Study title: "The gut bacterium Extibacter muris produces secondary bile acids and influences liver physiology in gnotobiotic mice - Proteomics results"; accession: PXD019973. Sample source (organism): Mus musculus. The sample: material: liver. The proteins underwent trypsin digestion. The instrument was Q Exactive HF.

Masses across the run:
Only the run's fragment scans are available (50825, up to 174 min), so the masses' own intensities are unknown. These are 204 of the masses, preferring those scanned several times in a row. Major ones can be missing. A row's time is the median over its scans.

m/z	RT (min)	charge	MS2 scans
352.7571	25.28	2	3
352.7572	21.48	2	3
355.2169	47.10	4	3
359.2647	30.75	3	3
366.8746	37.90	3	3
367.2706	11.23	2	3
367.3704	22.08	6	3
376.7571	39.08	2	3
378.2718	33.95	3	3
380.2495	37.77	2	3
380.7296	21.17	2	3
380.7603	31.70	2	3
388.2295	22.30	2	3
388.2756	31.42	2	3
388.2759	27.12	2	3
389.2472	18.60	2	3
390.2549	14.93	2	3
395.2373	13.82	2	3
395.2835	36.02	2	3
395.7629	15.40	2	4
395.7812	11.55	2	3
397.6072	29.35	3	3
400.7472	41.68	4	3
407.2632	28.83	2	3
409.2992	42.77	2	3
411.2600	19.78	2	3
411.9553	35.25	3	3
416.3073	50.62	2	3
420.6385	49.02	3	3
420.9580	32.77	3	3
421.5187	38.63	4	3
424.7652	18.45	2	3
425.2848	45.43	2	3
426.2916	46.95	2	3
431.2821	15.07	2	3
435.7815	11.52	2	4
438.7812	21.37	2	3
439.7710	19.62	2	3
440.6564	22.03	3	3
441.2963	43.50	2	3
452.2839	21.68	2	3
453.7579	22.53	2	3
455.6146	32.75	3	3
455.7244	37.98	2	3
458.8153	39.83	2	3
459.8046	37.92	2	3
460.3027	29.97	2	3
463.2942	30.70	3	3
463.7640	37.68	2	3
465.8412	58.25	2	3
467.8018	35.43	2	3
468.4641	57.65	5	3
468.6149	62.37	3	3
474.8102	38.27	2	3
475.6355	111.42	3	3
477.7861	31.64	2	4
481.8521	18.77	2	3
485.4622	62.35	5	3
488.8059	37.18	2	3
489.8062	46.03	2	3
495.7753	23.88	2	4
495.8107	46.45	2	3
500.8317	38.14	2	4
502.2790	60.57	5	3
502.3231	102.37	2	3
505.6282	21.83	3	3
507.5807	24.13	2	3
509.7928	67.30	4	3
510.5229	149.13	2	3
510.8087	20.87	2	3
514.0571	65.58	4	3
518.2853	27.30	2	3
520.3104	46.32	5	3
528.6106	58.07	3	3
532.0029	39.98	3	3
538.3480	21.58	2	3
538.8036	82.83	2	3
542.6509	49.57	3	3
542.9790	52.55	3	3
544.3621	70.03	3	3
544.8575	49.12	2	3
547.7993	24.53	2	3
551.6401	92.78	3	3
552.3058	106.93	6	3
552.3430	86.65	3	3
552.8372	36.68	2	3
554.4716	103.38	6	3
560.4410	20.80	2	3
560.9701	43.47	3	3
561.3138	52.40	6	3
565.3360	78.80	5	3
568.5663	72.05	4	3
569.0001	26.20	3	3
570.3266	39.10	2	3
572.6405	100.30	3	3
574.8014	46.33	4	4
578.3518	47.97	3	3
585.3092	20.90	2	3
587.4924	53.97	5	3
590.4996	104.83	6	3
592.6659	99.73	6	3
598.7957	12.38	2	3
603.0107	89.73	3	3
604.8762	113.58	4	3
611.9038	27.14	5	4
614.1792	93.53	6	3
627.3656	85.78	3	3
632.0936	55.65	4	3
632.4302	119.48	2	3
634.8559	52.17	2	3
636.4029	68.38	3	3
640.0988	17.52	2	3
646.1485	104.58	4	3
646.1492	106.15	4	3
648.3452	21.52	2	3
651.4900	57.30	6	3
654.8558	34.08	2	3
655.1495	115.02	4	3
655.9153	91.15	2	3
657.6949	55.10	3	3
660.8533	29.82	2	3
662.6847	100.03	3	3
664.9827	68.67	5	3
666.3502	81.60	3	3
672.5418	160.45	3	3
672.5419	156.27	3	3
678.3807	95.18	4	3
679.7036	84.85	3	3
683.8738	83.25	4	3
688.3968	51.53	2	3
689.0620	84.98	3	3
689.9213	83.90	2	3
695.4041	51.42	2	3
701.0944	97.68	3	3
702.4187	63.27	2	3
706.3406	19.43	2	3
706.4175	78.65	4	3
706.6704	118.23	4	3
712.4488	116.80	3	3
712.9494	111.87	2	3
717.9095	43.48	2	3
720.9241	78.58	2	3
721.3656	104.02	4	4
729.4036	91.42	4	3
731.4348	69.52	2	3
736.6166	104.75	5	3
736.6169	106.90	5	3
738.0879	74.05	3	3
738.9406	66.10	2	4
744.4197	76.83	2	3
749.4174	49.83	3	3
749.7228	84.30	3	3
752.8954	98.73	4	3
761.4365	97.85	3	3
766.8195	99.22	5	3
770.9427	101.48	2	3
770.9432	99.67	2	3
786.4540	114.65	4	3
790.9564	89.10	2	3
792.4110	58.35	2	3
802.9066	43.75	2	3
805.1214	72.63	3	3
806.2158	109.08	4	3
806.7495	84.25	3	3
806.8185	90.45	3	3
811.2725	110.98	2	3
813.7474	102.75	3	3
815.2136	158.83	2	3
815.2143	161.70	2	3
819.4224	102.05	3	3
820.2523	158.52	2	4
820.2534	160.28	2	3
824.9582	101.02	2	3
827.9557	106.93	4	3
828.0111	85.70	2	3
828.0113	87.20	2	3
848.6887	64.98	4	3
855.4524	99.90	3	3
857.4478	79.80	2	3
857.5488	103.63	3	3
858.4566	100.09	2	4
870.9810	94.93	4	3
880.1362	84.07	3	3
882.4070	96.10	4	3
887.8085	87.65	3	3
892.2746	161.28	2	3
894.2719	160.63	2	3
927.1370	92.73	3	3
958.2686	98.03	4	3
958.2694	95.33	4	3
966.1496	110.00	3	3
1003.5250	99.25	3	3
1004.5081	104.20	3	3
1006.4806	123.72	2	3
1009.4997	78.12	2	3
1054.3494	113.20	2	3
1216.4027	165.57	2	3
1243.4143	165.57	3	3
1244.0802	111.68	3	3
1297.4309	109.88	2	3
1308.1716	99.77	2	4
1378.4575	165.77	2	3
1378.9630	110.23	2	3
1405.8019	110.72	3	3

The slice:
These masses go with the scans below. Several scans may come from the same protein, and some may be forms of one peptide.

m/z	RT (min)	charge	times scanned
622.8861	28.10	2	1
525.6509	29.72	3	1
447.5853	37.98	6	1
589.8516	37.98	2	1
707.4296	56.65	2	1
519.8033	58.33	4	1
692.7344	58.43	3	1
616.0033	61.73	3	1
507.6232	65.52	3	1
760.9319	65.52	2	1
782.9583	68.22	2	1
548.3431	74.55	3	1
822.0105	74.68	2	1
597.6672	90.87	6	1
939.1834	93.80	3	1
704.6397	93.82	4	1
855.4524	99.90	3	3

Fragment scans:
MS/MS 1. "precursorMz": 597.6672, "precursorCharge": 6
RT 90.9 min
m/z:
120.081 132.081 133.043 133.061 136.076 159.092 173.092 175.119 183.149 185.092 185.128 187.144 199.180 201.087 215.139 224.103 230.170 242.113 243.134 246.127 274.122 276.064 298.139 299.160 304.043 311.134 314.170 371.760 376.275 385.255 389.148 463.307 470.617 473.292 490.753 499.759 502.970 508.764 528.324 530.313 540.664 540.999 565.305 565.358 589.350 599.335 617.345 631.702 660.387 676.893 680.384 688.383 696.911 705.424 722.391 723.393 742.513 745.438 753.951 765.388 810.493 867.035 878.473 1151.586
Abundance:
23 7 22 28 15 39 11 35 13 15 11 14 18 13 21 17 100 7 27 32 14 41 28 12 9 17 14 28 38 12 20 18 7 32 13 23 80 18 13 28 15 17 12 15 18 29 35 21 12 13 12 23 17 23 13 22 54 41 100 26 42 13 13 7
Sequence: K[+229.1629]DGSASGTTLLEALDC[+57.0215]ILPPTRPTDK[+229.1629]PLR, leaning; alternatively [+229.1629]-KDGSASGTTLLEALDC[+57.0215]ILPPTRPTDK[+229.1629]PLR, doubtful
Same sequence; the site is what is uncertain.
Protein: Elongation factor 1-alpha 1 (Eef1a1, P10126)
Annotated peaks for the first candidate: y1 (175.12), y3 (385.26), y4 (742.51), y4++ (371.76), y7++ (528.32), y10++ (705.42), y10+++ (470.62), y11++ (753.95), y11+++ (502.97), y12++ (810.49), y12+++ (540.66), y13++ (867.04), y14+++ (631.70), b2 (473.29), b3 (530.31), b4 (617.35), b5 (688.38), y10-NH3++ (696.91), y11-NH3++ (745.44), b4-H2O (599.34), b9-H2O++ (508.76), b10-H2O++ (565.31), a4 (589.35), a5 (660.39), EA-CO internal (173.09), AL internal (185.13), TL-CO internal (187.14), EA internal (201.09), TL internal (215.14), LE internal (243.13), C[+57.0215]I-CO internal (246.13), C[+57.0215]I internal (274.12), DC[+57.0215] internal (276.06), LEA internal (314.17), LDC[+57.0215] internal (389.15), Imm-C(cam) (133.04), whole tag (230.17), y12+++ isotope (541.00)

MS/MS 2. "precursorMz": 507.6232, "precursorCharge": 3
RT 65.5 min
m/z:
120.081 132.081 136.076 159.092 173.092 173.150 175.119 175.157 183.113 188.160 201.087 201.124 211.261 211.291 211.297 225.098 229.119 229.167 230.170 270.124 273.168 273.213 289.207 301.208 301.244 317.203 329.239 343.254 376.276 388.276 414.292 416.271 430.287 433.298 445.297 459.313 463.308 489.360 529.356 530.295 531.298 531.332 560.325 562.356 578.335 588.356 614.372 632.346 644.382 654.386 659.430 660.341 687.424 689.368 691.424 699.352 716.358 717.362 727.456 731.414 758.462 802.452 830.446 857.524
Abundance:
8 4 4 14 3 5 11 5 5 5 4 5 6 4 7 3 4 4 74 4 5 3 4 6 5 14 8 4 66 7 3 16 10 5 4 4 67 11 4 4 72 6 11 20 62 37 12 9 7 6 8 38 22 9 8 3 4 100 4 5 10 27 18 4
Sequence: [+229.1629]-SVDEGLLDSK[+229.1629], confident
Protein: Guanidino acid hydrolase, mitochondrial (Agmat, A2AS89)
Annotated peaks: y1 (376.28), y2 (463.31), y3 (578.34), y4 (691.42), b1 (317.20), b2 (416.27), b3 (531.30), b4 (660.34), b5 (717.36), b6 (830.45), y2-H2O (445.30), y3-H2O (560.33), b5-H2O (699.35), a1 (289.21), a2 (388.28), a4 (632.35), a5 (689.37), a6 (802.45), LD-CO internal (201.12), LD internal (229.12), whole tag (230.17)

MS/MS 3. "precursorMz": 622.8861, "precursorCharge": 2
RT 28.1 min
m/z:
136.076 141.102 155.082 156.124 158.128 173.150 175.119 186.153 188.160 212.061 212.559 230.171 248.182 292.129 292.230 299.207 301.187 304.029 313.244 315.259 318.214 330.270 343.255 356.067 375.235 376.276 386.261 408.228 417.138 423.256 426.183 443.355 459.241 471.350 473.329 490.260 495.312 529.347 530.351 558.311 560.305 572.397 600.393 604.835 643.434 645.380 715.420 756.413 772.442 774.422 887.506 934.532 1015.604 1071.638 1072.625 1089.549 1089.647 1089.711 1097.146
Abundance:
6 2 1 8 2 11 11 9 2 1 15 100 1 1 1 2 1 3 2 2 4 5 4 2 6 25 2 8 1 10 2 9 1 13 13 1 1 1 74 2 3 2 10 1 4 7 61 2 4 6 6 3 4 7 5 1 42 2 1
Sequence: K[+229.1629]LEDGPK[+229.1629], fairly confident
Protein: Elongation factor 1-alpha 1 (Eef1a1, P10126)
Annotated peaks: y1 (376.28), y2 (473.33), y3 (530.35), y4 (645.38), y5 (774.42), y6 (887.51), b2 (471.35), b3 (600.39), b4 (715.42), b5 (772.44), y5-H2O (756.41), a1 (330.27), a2 (443.36), a3 (572.40), GP internal (155.08), whole tag (230.17)

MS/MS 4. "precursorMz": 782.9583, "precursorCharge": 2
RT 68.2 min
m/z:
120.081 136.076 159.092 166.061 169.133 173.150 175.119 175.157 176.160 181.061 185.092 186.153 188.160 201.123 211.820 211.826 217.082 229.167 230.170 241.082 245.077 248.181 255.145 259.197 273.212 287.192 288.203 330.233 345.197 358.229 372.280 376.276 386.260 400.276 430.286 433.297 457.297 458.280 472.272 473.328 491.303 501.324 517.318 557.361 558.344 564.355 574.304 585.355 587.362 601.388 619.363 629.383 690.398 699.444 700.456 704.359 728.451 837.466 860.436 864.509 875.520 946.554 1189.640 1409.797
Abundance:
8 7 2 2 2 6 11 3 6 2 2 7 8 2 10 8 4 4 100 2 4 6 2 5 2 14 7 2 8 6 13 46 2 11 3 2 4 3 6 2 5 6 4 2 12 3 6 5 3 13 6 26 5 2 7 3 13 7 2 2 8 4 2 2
Sequence: [+229.1629]-GLTGAVFAQDK[+229.1629], confident
Protein: Delta-1-pyrroline-5-carboxylate dehydrogenase, mitochondrial (Aldh4a1, Q8CHT0)
Annotated peaks: y1 (376.28), y2 (491.30), y3 (619.36), y4 (690.40), y5 (837.47), b1 (287.19), b2 (400.28), b3 (501.32), b4 (558.34), b5 (629.38), b6 (728.45), b7 (875.52), b8 (946.55), b10 (1189.64), a1 (259.20), a2 (372.28), a3 (473.33), a5 (601.39), a6 (700.46), Imm-F (120.08), whole tag (230.17)

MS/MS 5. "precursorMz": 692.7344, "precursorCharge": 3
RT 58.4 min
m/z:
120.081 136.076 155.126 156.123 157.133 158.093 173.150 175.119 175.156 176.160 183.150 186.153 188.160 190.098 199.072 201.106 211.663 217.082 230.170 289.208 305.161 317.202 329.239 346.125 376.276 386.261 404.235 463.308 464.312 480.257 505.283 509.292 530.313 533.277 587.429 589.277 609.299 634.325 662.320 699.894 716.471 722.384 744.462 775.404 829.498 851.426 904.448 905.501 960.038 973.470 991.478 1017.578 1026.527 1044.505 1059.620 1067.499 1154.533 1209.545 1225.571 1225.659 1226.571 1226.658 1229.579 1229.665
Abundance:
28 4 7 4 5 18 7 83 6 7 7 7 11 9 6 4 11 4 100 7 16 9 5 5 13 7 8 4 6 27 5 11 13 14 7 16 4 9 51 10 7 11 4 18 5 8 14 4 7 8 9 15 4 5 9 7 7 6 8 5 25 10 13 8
Sequence: [+229.1629]-K[+229.1629]EWDLK[+229.1629]PMADR, confident
Protein: Delta-1-pyrroline-5-carboxylate dehydrogenase, mitochondrial (Aldh4a1, Q8CHT0)
Annotated peaks: y1 (175.12), y5 (589.28), y7 (1059.62), y7++ (530.31), b1 (587.43), b2 (716.47), b4 (1017.58), b4++ (509.29), b6++ (744.46), y1-NH3 (158.09), whole tag (230.17)
Probable second peptide in the scan: [+229.1629]-SSEEIESAFR [z=2] - b2 (404.24), y4 (480.26), b3 (533.28), y5 (609.30), b4 (662.32), y6 (722.38), b5 (775.40), y7 (851.43), b6 (904.45), b7 (991.48), y9 (1067.50)

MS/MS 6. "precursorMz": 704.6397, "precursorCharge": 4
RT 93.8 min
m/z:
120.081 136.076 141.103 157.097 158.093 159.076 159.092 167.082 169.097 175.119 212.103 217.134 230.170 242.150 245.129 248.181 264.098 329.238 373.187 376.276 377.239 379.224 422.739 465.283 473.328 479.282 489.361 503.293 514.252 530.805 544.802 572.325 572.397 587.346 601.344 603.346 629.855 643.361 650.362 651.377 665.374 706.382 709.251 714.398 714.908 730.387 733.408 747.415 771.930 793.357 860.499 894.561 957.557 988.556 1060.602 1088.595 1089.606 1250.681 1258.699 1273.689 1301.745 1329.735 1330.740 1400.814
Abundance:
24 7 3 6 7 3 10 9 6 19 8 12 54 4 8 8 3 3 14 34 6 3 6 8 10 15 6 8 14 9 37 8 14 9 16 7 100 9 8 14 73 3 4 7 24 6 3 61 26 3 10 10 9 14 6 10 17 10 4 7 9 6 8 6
Sequence: [+229.1629]-IREESLMLGAVNPSTGALPFQSLR, confident
Protein: Guanidino acid hydrolase, mitochondrial (Agmat, A2AS89)
Annotated peaks: y1 (175.12), y4 (503.29), y5 (650.36), y6 (747.42), y7 (860.50), y9 (988.56), y10 (1089.61), y12 (1273.69), b4++ (379.22), b5++ (422.74), b6 (957.56), b6++ (479.28), b7 (1088.60), b7++ (544.80), b8++ (601.34), b9 (1258.70), b9++ (629.86), b10 (1329.74), b10++ (665.37), b11++ (714.91), b12++ (771.93), y1-NH3 (158.09), y6-NH3 (730.39), a7 (1060.60), a10 (1301.75), TG internal (159.08), NP internal (212.10), PF-CO internal (217.13), LGA internal (242.15), PF internal (245.13), PFQ internal (373.19), Imm-F (120.08), whole tag (230.17), b10 isotope (1330.74)

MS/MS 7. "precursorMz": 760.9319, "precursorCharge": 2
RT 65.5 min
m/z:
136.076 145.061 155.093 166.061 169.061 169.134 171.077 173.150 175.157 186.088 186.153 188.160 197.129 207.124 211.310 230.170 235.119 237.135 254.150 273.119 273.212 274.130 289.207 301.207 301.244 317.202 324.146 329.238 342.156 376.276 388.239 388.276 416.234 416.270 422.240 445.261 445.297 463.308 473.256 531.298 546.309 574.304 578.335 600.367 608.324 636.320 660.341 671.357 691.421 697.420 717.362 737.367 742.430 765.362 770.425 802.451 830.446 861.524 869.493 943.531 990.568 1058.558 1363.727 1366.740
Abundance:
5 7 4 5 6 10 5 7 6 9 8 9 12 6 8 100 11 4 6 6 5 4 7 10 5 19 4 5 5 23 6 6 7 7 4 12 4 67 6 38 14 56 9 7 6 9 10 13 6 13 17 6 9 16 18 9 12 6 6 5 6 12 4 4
The same neutral mass as scan 2, in a different charge state and at about the same time. Shared peaks include that scan's b3, b4, b5, b6, y1, y2, y3 and y4.
Sequence: [+229.1629]-SVDEGLLDSK[+229.1629], confident
Protein: Guanidino acid hydrolase, mitochondrial (Agmat, A2AS89)
Annotated peaks: y1 (376.28), y2 (463.31), y3 (578.34), y4 (691.42), y6 (861.52), y7 (990.57), b1 (317.20), b2 (416.27), b3 (531.30), b4 (660.34), b5 (717.36), b6 (830.45), b7 (943.53), b8 (1058.56), y2-H2O (445.30), a1 (289.21), a2 (388.28), a6 (802.45), whole tag (230.17)

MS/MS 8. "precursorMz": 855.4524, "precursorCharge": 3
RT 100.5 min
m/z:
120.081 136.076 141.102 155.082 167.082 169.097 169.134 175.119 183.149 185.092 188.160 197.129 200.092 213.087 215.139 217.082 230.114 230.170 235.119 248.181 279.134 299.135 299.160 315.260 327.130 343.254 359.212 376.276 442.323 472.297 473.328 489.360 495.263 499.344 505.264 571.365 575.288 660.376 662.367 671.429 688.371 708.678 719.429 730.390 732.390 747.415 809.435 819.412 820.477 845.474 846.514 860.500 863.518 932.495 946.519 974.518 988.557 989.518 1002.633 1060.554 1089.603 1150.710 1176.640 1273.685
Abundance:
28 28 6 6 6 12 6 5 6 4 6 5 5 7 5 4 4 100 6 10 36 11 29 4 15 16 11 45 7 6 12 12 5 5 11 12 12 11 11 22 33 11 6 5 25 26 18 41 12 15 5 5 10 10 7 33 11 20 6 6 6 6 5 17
Sequence: [+229.1629]-EESLMLGAVNP[+15.9949]STGALPFQSLR selected as M+2, confident
Protein: Guanidino acid hydrolase, mitochondrial (Agmat, A2AS89)
Annotated peaks: y1 (175.12), y6 (747.42), y7 (860.50), y9 (988.56), y10 (1089.60), y11 (1176.64), b1 (359.21), b3 (575.29), b4 (688.37), b5 (819.41), b6 (932.50), b7 (989.52), b8 (1060.55), y6-NH3 (730.39), a4 (660.38), TGA internal (230.11), Imm-F (120.08), whole tag (230.17)

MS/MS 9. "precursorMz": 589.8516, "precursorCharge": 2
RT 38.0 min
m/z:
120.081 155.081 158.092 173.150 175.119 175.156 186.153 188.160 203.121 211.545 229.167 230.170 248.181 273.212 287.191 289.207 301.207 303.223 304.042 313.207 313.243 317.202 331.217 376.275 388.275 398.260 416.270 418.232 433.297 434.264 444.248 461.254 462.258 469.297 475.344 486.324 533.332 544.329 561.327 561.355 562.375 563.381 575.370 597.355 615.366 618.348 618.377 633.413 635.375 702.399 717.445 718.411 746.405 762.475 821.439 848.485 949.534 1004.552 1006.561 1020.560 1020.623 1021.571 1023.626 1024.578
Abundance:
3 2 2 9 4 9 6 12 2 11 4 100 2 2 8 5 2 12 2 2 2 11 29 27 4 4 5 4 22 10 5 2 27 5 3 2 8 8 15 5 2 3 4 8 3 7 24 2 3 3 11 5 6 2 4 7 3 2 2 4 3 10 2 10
Sequence: [+229.1629]-TMVGQGK[+229.1629], confident
Protein: Delta-1-pyrroline-5-carboxylate dehydrogenase, mitochondrial (Aldh4a1, Q8CHT0)
Annotated peaks: y1 (376.28), y2 (433.30), y3 (561.36), y4 (618.38), y5 (717.45), y6 (848.49), b1 (331.22), b2 (462.26), b3 (561.33), b4 (618.35), b5 (746.41), y2-NH3 (416.27), y3-NH3 (544.33), b2-H2O (444.25), a1 (303.22), a2 (434.26), a3 (533.33), a5 (718.41), whole tag (230.17)
Probable second peptide in the scan: [+229.1629]-SVQASVK[+229.1629] [z=2] - y2 (475.34), y3 (562.38), b4 (615.37), y4 (633.41), b5 (702.40)

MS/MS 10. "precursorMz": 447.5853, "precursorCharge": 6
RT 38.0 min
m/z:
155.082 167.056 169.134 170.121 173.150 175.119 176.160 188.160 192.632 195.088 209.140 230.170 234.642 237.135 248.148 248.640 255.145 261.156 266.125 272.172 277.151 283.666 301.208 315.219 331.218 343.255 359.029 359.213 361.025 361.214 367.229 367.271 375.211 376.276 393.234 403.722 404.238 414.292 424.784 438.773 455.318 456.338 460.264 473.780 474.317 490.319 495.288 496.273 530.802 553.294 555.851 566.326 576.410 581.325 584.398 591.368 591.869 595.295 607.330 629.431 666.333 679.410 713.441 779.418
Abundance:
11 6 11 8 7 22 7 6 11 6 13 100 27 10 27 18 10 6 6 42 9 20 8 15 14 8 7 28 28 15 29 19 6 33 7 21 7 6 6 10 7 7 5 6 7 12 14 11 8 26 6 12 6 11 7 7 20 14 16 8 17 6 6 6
Sequence: [+229.1629]-EHGPVGLVHVGAHTNTTDK[+229.1629]PR, confident
Protein: Guanidino acid hydrolase, mitochondrial (Agmat, A2AS89)
Annotated peaks: y1 (175.12), y2 (272.17), y3 (629.43), y3++ (315.22), y6++ (473.78), y7++ (530.80), y8++ (581.33), b1 (359.21), b2 (496.27), b2++ (248.64), b3 (553.29), b3++ (277.15), b5++ (375.21), b6++ (403.72), b7++ (460.26), y2-NH3 (255.15), a1 (331.22), GAH internal (266.13), whole tag (230.17)
Probable second peptide in the scan: [+229.1629]-HQALQAEIAGHEPR [z=4] - b2 (495.29), b3 (566.33), y5 (595.30), y6 (666.33), b4 (679.41), y7 (779.42)

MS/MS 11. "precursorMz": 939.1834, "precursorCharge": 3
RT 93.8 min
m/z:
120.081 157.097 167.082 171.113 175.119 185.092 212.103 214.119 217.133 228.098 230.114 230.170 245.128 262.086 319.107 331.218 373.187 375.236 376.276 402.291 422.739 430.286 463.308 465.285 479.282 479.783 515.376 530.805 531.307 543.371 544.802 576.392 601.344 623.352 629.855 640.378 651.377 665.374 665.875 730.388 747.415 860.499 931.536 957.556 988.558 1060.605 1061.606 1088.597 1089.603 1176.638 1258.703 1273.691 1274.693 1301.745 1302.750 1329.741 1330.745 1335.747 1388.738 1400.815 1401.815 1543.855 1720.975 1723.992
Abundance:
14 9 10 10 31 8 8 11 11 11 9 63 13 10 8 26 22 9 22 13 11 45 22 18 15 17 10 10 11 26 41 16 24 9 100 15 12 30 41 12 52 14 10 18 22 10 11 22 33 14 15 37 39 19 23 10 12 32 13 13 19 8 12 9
The same neutral mass as scan 6, at another charge and at about the same time. The peaks in common include scan 6's b10, b10++, y1, y6, y7, y9, y10 and y12.
Sequence: [+229.1629]-IREESLMLGAVNPSTGALPFQSLR, confident
Protein: Guanidino acid hydrolase, mitochondrial (Agmat, A2AS89)
Annotated peaks: y1 (175.12), y3 (375.24), y6 (747.42), y7 (860.50), y8 (931.54), y9 (988.56), y10 (1089.60), y11 (1176.64), y12 (1273.69), b5++ (422.74), b6 (957.56), b6++ (479.28), b7 (1088.60), b7++ (544.80), b8++ (601.34), b9 (1258.70), b9++ (629.86), b10 (1329.74), b10++ (665.37), y6-NH3 (730.39), a7 (1060.61), a10 (1301.75), PS-CO internal (157.10), PS-H2O internal (167.08), LG internal (171.11), PS internal (185.09), NP internal (212.10), VN internal (214.12), PF-CO internal (217.13), TGA internal (230.11), PF internal (245.13), PFQ internal (373.19), Imm-F (120.08), whole tag (230.17), b6++ isotope (479.78), b10++ isotope (665.88), a7 isotope (1061.61), y12 isotope (1274.69), a10 isotope (1302.75), b10 isotope (1330.75)

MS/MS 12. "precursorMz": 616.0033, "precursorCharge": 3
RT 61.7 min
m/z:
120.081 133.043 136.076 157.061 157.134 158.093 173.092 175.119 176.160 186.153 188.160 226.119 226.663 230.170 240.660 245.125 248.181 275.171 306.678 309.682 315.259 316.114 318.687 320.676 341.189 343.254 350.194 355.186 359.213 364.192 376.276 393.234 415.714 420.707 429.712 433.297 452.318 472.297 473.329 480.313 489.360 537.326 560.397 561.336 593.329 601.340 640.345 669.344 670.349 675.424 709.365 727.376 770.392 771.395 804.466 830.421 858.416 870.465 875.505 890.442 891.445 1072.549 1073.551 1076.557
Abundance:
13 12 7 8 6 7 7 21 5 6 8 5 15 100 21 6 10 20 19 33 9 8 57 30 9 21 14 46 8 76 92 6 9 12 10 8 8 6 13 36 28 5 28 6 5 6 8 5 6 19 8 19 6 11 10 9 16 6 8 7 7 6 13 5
Sequence: [+229.1629]-LHC[+57.0215]SMLAEDAIK[+229.1629], confident
Protein: Iron-sulfur cluster assembly enzyme ISCU (Iscu, Q9D7P6)
Annotated peaks: y1 (376.28), y2 (489.36), y3 (560.40), y4 (675.42), y5 (804.47), y6 (875.51), b1 (343.25), b2 (480.31), b2++ (240.66), b3 (640.35), b3++ (320.68), b4 (727.38), b4++ (364.19), b5 (858.42), b5++ (429.71), b4-H2O (709.37), b4-H2O++ (355.19), b5-H2O++ (420.71), a1 (315.26), a2 (452.32), a5 (830.42), AED internal (316.11), Imm-C(cam) (133.04), whole tag (230.17)

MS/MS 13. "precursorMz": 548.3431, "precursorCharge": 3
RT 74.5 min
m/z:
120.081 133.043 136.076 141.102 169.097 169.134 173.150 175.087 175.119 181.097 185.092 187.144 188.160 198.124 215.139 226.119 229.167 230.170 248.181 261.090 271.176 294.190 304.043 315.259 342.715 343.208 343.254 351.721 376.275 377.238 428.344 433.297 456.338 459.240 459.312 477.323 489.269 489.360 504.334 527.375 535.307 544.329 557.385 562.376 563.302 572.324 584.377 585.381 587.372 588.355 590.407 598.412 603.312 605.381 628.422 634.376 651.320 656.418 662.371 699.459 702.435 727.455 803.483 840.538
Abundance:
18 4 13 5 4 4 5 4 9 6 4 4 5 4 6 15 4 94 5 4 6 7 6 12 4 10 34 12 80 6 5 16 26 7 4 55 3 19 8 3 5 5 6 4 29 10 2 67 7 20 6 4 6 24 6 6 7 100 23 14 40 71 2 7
Sequence: [+229.1629]-LLEAAITPQTK[+229.1629], confident
Protein: Cystathionine gamma-lyase (Cth, Q8VCN5)
Annotated peaks: y1 (376.28), y2 (477.32), y3 (605.38), y4 (702.44), y4++ (351.72), y5 (803.48), b1 (343.25), b2 (456.34), b3 (585.38), b4 (656.42), b5 (727.46), b6 (840.54), y2-H2O (459.31), y3-H2O (587.37), y3-NH3 (588.36), y3-H2O++ (294.19), y4-H2O++ (342.72), y4-NH3++ (343.21), a1 (315.26), a2 (428.34), a3 (557.39), a4 (628.42), a5 (699.46), IT-CO internal (187.14), PQ-CO internal (198.12), IT internal (215.14), PQ internal (226.12), whole tag (230.17)

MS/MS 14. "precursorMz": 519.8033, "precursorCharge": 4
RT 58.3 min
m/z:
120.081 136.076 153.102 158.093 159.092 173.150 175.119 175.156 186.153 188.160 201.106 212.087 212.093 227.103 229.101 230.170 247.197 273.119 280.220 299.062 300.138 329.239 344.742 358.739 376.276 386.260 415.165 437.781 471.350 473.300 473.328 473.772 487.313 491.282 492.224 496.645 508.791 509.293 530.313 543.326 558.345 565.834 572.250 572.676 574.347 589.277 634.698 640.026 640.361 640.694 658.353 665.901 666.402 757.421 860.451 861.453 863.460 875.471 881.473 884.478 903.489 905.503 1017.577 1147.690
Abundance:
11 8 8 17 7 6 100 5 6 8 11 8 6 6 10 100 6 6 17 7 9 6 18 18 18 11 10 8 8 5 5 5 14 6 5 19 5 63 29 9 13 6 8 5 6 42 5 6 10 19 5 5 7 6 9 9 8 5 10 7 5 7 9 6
The same neutral mass as scan 5, in a different charge state and at about the same time. Shared peaks include that scan's b4, b4++, y1, y5 and y7++.
Sequence: [+229.1629]-K[+229.1629]EWDLK[+229.1629]PMADR, confident
Protein: Delta-1-pyrroline-5-carboxylate dehydrogenase, mitochondrial (Aldh4a1, Q8CHT0)
Annotated peaks: y1 (175.12), y4 (492.22), y5 (589.28), y6++ (473.77), y7++ (530.31), b2++ (358.74), b4 (1017.58), b4++ (509.29), b5++ (565.83), b6+++ (496.65), b8+++ (572.68), b10+++ (634.70), y1-NH3 (158.09), y2-NH3 (273.12), y5-NH3 (572.25), PM-CO internal (201.11), PM internal (229.10), PMA internal (300.14), PMAD internal (415.17), LK[+229.1629] internal (471.35), Imm-W (159.09), whole tag (230.17)

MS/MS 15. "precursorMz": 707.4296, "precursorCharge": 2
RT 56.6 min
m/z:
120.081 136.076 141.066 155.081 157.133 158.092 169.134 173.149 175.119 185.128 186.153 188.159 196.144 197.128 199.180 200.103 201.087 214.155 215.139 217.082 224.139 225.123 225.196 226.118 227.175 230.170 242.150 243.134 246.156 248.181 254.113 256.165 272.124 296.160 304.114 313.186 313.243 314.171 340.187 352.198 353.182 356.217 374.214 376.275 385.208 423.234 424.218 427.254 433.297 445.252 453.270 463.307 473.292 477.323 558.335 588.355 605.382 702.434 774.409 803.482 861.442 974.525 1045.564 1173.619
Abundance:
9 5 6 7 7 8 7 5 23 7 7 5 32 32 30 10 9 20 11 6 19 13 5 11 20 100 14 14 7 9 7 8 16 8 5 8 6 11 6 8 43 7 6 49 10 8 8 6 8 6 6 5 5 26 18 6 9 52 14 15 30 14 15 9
Against scan 13, the neutral mass is about 229.16 Da lighter. The peaks in common include that scan's y1, y2, y3, y4 and y5. Moved by the same mass: scan 13's b2 to 227.18, b3 to 356.22, b4 to 427.25.
Sequence: LLEAAITPQTK[+229.1629], confident
Protein: Cystathionine gamma-lyase (Cth, Q8VCN5)
Annotated peaks: y1 (376.28), y2 (477.32), y3 (605.38), y4 (702.43), y5 (803.48), b2 (227.18), b3 (356.22), b4 (427.25), y3-NH3 (588.36), a2 (199.18), EAA-H2O internal (254.11), AAI internal (256.17), EAA internal (272.12), LEA-H2O internal (296.16), LEA internal (314.17), LEAA internal (385.21), whole tag (230.17)

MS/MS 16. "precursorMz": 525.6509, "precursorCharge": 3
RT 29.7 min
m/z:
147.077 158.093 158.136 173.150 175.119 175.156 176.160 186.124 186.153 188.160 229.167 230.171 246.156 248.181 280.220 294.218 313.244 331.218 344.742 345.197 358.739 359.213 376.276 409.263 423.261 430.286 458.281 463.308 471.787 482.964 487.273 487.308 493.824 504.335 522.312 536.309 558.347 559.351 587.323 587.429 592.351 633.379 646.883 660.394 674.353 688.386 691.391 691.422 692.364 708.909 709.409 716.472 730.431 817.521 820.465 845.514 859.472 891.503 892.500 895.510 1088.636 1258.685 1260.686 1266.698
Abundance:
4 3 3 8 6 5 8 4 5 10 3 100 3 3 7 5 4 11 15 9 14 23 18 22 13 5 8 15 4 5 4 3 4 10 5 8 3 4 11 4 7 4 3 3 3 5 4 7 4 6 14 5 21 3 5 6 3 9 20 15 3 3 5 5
Sequence: [+229.1629]-K[+229.1629]EEPEK[+229.1629]Q, confident
Protein: Iron-sulfur cluster assembly enzyme ISCU (Iscu, Q9D7P6)
Annotated peaks: y1 (147.08), y2 (504.34), y3 (633.38), y4 (730.43), y5 (859.47), b1 (587.43), b1++ (294.22), b2 (716.47), b2++ (358.74), b3 (845.51), b3++ (423.26), b4++ (471.79), b5++ (536.31), y2-NH3 (487.31), a3 (817.52), whole tag (230.17)

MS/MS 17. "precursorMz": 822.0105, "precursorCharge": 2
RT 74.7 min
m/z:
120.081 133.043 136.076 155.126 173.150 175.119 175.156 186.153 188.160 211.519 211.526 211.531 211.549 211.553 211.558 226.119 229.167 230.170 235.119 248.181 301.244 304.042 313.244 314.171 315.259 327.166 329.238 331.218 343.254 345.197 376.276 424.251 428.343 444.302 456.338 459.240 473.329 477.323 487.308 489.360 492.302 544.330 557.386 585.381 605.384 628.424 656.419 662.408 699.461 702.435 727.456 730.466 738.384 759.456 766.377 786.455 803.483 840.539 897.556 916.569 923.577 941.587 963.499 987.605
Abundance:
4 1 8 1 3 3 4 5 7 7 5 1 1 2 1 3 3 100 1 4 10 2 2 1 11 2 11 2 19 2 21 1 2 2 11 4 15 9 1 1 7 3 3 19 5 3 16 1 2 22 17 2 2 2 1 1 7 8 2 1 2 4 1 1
The same neutral mass as scan 13, at another charge and at about the same time. Shared peaks include that scan's b4, b5, b6, y1, y2, y3, y4 and y5.
Sequence: [+229.1629]-LLEAAITPQTK[+229.1629], confident
Protein: Cystathionine gamma-lyase (Cth, Q8VCN5)
Annotated peaks: y1 (376.28), y2 (477.32), y3 (605.38), y4 (702.44), y5 (803.48), y6 (916.57), y7 (987.61), b1 (343.25), b2 (456.34), b3 (585.38), b4 (656.42), b5 (727.46), b6 (840.54), b7 (941.59), y5-NH3 (786.46), b7-H2O (923.58), a1 (315.26), a2 (428.34), a3 (557.39), a4 (628.42), a5 (699.46), PQ internal (226.12), LEA internal (314.17), TPQ internal (327.17), whole tag (230.17)

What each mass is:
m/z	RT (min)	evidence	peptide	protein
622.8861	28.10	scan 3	K[+229.1629]LEDGPK[+229.1629]	Eef1a1
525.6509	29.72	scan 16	[+229.1629]-K[+229.1629]EEPEK[+229.1629]Q	Iscu
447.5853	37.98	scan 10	[+229.1629]-EHGPVGLVHVGAHTNTTDK[+229.1629]PR	Agmat
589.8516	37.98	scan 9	[+229.1629]-TMVGQGK[+229.1629]	Aldh4a1
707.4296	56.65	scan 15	LLEAAITPQTK[+229.1629]	Cth
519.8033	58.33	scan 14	[+229.1629]-K[+229.1629]EWDLK[+229.1629]PMADR	Aldh4a1
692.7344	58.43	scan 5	[+229.1629]-K[+229.1629]EWDLK[+229.1629]PMADR	Aldh4a1
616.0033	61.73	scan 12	[+229.1629]-LHC[+57.0215]SMLAEDAIK[+229.1629]	Iscu
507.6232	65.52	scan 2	[+229.1629]-SVDEGLLDSK[+229.1629]	Agmat
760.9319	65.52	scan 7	[+229.1629]-SVDEGLLDSK[+229.1629]	Agmat
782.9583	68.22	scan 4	[+229.1629]-GLTGAVFAQDK[+229.1629]	Aldh4a1
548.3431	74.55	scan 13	[+229.1629]-LLEAAITPQTK[+229.1629]	Cth
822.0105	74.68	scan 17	[+229.1629]-LLEAAITPQTK[+229.1629]	Cth
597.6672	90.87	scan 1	K[+229.1629]DGSASGTTLLEALDC[+57.0215]ILPPTRPTDK[+229.1629]PLR (site uncertain)	Eef1a1
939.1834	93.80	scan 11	[+229.1629]-IREESLMLGAVNPSTGALPFQSLR	Agmat
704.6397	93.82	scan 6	[+229.1629]-IREESLMLGAVNPSTGALPFQSLR	Agmat
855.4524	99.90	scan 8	[+229.1629]-EESLMLGAVNP[+15.9949]STGALPFQSLR selected as M+2	Agmat

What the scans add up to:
- Scans 1 and 3: 2 peptides of Elongation factor 1-alpha 1 (Eef1a1, P10126). These scans cover residues 219-247 and 386-392 of its 462 residues.
- Scans 2, 6, 7, 8, 10 and 11: 4 peptides of Guanidino acid hydrolase, mitochondrial (Agmat, A2AS89). These scans cover residues 103-126, 181-201 and 214-223 of its 358 residues.
- Scans 4, 5, 9 and 14: 3 peptides of Delta-1-pyrroline-5-carboxylate dehydrogenase, mitochondrial (Aldh4a1, Q8CHT0). These scans cover residues 113-123, 146-152 and 476-486 of its 562 residues.
- Scans 12 and 16: 2 peptides of Iron-sulfur cluster assembly enzyme ISCU (Iscu, Q9D7P6). These scans cover residues 137-148 and 162-168 of its 168 residues.